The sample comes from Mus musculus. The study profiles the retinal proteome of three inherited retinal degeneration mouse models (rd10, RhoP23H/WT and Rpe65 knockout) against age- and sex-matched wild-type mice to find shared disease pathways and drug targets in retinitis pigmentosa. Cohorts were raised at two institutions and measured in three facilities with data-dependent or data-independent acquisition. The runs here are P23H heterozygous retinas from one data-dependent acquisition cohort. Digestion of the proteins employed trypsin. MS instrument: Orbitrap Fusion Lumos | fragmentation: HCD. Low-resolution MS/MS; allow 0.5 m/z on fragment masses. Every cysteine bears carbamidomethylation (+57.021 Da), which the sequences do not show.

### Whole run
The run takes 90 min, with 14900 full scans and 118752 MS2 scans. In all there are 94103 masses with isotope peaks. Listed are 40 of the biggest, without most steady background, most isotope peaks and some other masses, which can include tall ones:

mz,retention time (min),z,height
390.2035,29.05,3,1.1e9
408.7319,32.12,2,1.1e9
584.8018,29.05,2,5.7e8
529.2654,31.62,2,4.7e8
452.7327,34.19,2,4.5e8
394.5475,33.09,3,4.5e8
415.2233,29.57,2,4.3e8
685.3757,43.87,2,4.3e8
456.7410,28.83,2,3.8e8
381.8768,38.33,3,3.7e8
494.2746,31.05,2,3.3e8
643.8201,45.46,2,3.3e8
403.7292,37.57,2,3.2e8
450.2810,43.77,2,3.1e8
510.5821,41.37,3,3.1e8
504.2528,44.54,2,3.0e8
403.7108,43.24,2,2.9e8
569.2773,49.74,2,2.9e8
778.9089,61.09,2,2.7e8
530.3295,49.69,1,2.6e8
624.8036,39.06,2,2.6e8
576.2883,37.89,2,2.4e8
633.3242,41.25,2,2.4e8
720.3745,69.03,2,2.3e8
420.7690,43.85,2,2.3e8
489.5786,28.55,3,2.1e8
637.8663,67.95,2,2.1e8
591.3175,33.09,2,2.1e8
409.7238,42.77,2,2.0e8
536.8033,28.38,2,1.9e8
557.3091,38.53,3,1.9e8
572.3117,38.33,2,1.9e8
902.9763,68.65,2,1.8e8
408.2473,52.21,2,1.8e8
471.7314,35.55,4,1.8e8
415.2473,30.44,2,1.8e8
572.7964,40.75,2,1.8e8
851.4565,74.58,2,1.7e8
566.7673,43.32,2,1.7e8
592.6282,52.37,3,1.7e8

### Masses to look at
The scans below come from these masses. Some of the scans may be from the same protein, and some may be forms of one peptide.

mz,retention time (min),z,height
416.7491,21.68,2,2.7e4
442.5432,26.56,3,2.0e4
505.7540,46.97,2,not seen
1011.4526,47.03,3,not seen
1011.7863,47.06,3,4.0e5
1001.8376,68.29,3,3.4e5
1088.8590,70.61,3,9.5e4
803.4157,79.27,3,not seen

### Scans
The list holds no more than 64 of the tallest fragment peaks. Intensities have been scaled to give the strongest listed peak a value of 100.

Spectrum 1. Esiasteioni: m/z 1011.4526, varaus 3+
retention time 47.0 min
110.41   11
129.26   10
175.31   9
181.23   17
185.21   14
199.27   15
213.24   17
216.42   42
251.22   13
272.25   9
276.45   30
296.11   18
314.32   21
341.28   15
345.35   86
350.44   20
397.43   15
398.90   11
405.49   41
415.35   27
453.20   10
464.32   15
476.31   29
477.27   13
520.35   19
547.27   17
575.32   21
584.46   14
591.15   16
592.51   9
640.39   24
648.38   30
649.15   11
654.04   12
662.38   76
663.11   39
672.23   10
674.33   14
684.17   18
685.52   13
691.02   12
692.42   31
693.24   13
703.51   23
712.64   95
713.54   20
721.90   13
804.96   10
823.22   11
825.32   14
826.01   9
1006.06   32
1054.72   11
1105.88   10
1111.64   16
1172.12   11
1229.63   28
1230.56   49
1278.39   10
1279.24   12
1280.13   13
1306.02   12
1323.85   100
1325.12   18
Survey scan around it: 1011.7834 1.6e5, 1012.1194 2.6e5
Candidates:
1. SQEMVHLVNKEPSETPDQCMTADETR - 0.99
Matched peaks: y1 +R (175.31), y2 +T (276.45), y3 +E (405.49), y4 +D (520.35), y6 +TA (692.42), y9 +QCM (1111.64), y11 +PD (1323.85), y11^2 (662.38), y21^2 (1229.63), y22^2 +V (1279.24), b2 +SQ (216.42), b3 +E (345.35), b4 +M (476.31), b6 +VH (712.64), b11^2 (648.38), b19^2 (1105.88), b2-17 (199.27), b23-18^2 (1306.02), imm. H (110.41), y6 13C (693.24), b6 13C (713.54)

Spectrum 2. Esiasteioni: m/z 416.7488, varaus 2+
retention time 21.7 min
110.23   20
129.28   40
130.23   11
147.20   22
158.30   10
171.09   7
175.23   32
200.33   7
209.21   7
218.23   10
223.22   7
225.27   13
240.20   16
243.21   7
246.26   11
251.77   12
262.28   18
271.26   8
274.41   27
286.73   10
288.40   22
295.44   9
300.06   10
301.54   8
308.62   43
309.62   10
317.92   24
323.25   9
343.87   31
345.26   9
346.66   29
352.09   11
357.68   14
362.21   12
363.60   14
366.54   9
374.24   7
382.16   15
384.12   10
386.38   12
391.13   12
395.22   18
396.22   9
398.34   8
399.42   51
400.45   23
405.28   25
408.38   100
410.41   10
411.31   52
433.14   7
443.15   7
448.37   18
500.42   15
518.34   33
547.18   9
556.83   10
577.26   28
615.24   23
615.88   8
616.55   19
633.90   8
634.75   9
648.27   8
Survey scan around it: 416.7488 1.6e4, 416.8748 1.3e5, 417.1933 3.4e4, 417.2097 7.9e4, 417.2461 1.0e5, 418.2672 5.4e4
Candidates:
1. QALSSKAK - 0.45
2. other - 0.55
Matched peaks: y1 +K (147.20), y2 +A (218.23), y1-18 (129.28), b3-18 (295.44), b6^2 or y6-18^2 (308.62), b7^2 or y7-18^2 (343.87)

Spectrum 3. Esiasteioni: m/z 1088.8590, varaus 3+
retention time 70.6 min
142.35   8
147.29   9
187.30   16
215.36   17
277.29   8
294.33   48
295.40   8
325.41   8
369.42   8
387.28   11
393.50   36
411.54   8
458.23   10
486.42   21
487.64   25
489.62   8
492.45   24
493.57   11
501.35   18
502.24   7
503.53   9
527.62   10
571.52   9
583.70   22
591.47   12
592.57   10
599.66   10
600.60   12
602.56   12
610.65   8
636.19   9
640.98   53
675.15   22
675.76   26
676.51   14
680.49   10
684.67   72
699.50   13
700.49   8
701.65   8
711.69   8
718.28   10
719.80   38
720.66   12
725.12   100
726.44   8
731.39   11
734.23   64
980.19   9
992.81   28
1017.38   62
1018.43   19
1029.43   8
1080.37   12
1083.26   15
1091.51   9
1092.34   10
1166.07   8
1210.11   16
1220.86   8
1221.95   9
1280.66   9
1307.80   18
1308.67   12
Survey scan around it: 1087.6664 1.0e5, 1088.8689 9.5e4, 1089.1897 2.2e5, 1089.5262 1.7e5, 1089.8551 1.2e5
Candidates:
1. LTPPVQEEMGHCDSVYLSEVGDTQVVVFK with an M+1 precursor - 0.85
2. other - 0.15
Matched peaks: y1 +K (147.29), y2 +F (294.33), y3 +V (393.50), y4 +V (492.45), y5 +V (591.47), y6 +Q (719.80), y9 +GDT (992.81), y11 +EV (1220.86), y12 +S (1307.80), y27^3 (1017.38), b2 +LT (215.36), b11^2 (610.65), y2-17 (277.29), y6-18 (701.65), a2 (187.30), y6 13C (720.66), y12 13C (1308.67)

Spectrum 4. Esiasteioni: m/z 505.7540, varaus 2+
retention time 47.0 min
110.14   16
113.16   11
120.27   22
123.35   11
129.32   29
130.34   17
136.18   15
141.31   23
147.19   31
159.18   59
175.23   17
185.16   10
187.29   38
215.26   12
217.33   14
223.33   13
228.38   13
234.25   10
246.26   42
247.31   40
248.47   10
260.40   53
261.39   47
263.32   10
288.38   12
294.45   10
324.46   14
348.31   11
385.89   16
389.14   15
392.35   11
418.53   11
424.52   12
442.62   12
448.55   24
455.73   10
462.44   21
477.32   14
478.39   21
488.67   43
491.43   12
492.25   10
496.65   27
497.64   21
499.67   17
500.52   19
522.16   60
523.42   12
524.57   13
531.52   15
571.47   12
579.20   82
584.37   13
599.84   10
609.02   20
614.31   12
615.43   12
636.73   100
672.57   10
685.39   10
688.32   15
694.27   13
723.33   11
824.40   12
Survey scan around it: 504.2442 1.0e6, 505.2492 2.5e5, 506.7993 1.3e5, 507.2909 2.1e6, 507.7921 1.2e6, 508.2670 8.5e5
Candidates:
1. SVTSLMMNK - 0.99
Matched peaks: y1 +K (147.19), y3 +MN (392.35), y4 +M (523.42), y5 +L (636.73), y7 +TS (824.40), y8^2 +V (462.44), b2 +SV (187.29), b3 +T (288.38), b5 +SL (488.67), y1-18 (129.32), a2 (159.18), a3 (260.40)

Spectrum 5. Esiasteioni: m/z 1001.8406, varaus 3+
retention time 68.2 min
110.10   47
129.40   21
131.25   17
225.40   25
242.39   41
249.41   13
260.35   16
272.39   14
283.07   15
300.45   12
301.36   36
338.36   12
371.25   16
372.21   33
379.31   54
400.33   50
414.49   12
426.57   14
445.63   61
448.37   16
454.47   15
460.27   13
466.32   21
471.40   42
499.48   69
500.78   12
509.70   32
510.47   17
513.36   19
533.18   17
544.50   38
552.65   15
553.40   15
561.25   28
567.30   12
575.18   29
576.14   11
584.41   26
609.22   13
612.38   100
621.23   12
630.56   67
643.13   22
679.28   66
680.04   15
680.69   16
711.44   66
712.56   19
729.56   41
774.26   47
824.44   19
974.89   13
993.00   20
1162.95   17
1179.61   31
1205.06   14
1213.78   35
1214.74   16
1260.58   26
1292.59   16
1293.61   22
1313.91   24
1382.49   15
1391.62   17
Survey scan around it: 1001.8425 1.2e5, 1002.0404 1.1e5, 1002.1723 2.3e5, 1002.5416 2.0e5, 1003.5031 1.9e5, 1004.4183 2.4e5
Candidates:
1. IQHSITAQDHQPTPDSCIISMVVGQLK - 0.99
Matched peaks: y2 +LK (260.35), y4 +GQ (445.63), y5 +V (544.50), y9 (974.89), y14^2 (774.26), y15^2 +T (824.44), y21^2 (1162.95), b3 +IQH (379.31), b4 +S (466.32), b6 +IT (680.69), b11^2 (630.56), b12^2 +P (679.28), b13^2 +T (729.56), b4-18 (448.37), b2 or y2-18 (242.39), imm. H (110.10)

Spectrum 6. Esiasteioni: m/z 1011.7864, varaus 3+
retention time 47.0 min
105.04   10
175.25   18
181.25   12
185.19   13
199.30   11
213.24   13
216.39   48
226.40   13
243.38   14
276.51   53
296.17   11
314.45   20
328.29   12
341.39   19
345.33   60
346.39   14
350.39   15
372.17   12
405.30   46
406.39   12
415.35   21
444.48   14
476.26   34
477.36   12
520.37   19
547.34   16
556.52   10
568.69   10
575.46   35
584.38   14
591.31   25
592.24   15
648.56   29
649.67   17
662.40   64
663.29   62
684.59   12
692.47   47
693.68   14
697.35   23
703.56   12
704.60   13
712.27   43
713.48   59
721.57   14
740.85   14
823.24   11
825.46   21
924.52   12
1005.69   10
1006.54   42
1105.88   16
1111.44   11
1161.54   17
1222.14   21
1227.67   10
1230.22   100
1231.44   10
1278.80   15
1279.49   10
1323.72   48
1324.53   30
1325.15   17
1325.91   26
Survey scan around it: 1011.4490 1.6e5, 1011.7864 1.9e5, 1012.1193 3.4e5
Compared with scan 1, this peptide measures about 1.00 Da heavier. Recurring here: scan 1's y1, y2, y3, y4, y6, y9, y11 and y11^2.
Candidates:
1. SQEMVHLVN(+0.98)KEPSETPDQCMTADETR - 0.90
Matched peaks: y1 +R (175.25), y2 +T (276.51), y3 +E (405.30), y4 +D (520.37), y5 +A (591.31), y6 +T (692.47), y9 +QCM (1111.44), y9^2 (556.52), y11 +PD (1323.72), y11^2 (662.40), y20^2 (1161.54), y21^2 +H (1230.22), b2 +SQ (216.39), b3 +E (345.33), b4 +M (476.26), b5 +V (575.46), b6 +H (712.27), b7 +L (825.46), b8 +V (924.52), b10^2 +N(+0.98)K (584.38), b13^2 +EPS (740.85), b21^2 (1222.14), b2-17 (199.30), b3-17 (328.29), b11-18 (1278.80), b18^3 or a6 (684.59), y3 13C (406.39), b4 13C (477.36), y11 13C (1324.53)

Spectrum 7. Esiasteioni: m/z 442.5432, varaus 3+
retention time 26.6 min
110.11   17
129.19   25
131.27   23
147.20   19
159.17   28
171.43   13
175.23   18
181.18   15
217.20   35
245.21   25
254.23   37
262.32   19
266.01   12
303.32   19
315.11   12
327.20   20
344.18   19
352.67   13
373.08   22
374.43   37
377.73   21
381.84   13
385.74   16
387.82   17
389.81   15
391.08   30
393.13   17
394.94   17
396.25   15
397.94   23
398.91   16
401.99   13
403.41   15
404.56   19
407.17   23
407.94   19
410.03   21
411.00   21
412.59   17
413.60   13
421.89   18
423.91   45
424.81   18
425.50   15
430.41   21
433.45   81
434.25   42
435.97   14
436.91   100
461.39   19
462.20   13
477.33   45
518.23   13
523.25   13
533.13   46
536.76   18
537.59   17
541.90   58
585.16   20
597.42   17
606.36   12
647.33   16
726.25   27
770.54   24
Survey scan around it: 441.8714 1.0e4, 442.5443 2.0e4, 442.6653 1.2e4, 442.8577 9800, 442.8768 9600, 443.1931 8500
Candidates:
1. RPHQCDASAAGR - 0.99
Matched peaks: y1 +R (175.23), y3 +AG (303.32), y4 +A (374.43), y5 +S (461.39), y7 +DA (647.33), y8^2 +C (404.56), y10^2 +HQ (536.76), b2 +RP (254.23), b6^2 (397.94), b7^2 +A (433.45), a1 (129.19), prec-18^3 (436.91), imm. H (110.11)

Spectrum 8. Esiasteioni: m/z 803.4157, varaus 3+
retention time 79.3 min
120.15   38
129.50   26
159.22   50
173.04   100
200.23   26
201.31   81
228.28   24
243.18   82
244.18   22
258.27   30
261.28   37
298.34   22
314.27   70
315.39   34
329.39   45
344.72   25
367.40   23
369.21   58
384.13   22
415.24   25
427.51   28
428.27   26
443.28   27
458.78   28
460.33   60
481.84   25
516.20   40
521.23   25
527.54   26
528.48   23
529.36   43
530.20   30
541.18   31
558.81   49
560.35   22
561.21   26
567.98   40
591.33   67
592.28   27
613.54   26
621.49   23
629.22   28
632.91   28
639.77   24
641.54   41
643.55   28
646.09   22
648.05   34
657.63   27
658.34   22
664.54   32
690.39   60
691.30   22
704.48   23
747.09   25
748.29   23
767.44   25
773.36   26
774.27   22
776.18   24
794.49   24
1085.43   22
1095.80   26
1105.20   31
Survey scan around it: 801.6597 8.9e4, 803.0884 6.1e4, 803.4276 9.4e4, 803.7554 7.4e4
Candidates:
1. TVQVVPHITDAIQ(+0.98)EWVMNQAK - 0.60
2. TVQVVPHITDAIQEWVMNQAK with an M+1 precursor - 0.30
The extra dalton could be deamidation or an isotope peak.
Matched peaks (top candidate): y4 (460.33), y5 +M (591.33), y6 +V (690.39), y9^2 +Q(+0.98)EW (567.98), b2 +TV (201.31), y2-18 (200.23), y4-17 (443.28), imm. W (159.22), y5 13C (592.28), y6 13C (691.30)

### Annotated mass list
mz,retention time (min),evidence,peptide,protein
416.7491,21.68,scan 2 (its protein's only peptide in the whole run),QALSSKAK (only a guess),"Rasl11a, if the peptide is right (rests on one peptide)"
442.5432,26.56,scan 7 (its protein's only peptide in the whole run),RPHQCDASAAGR,Gse1 (rests on one peptide)
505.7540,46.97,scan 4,SVTSLMMNK,Tfap2b
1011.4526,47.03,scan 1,SQEMVHLVNKEPSETPDQCMTADETR,Cd44
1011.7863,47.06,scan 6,SQEMVHLVN(+0.98)KEPSETPDQCMTADETR,Cd44
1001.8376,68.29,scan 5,IQHSITAQDHQPTPDSCIISMVVGQLK,Nutf2
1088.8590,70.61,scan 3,LTPPVQEEMGHCDSVYLSEVGDTQVVVFK with an M+1 precursor,Cct8
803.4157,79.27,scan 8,TVQVVPHITDAIQ(+0.98)EWVMNQAK (uncertain),Ctps2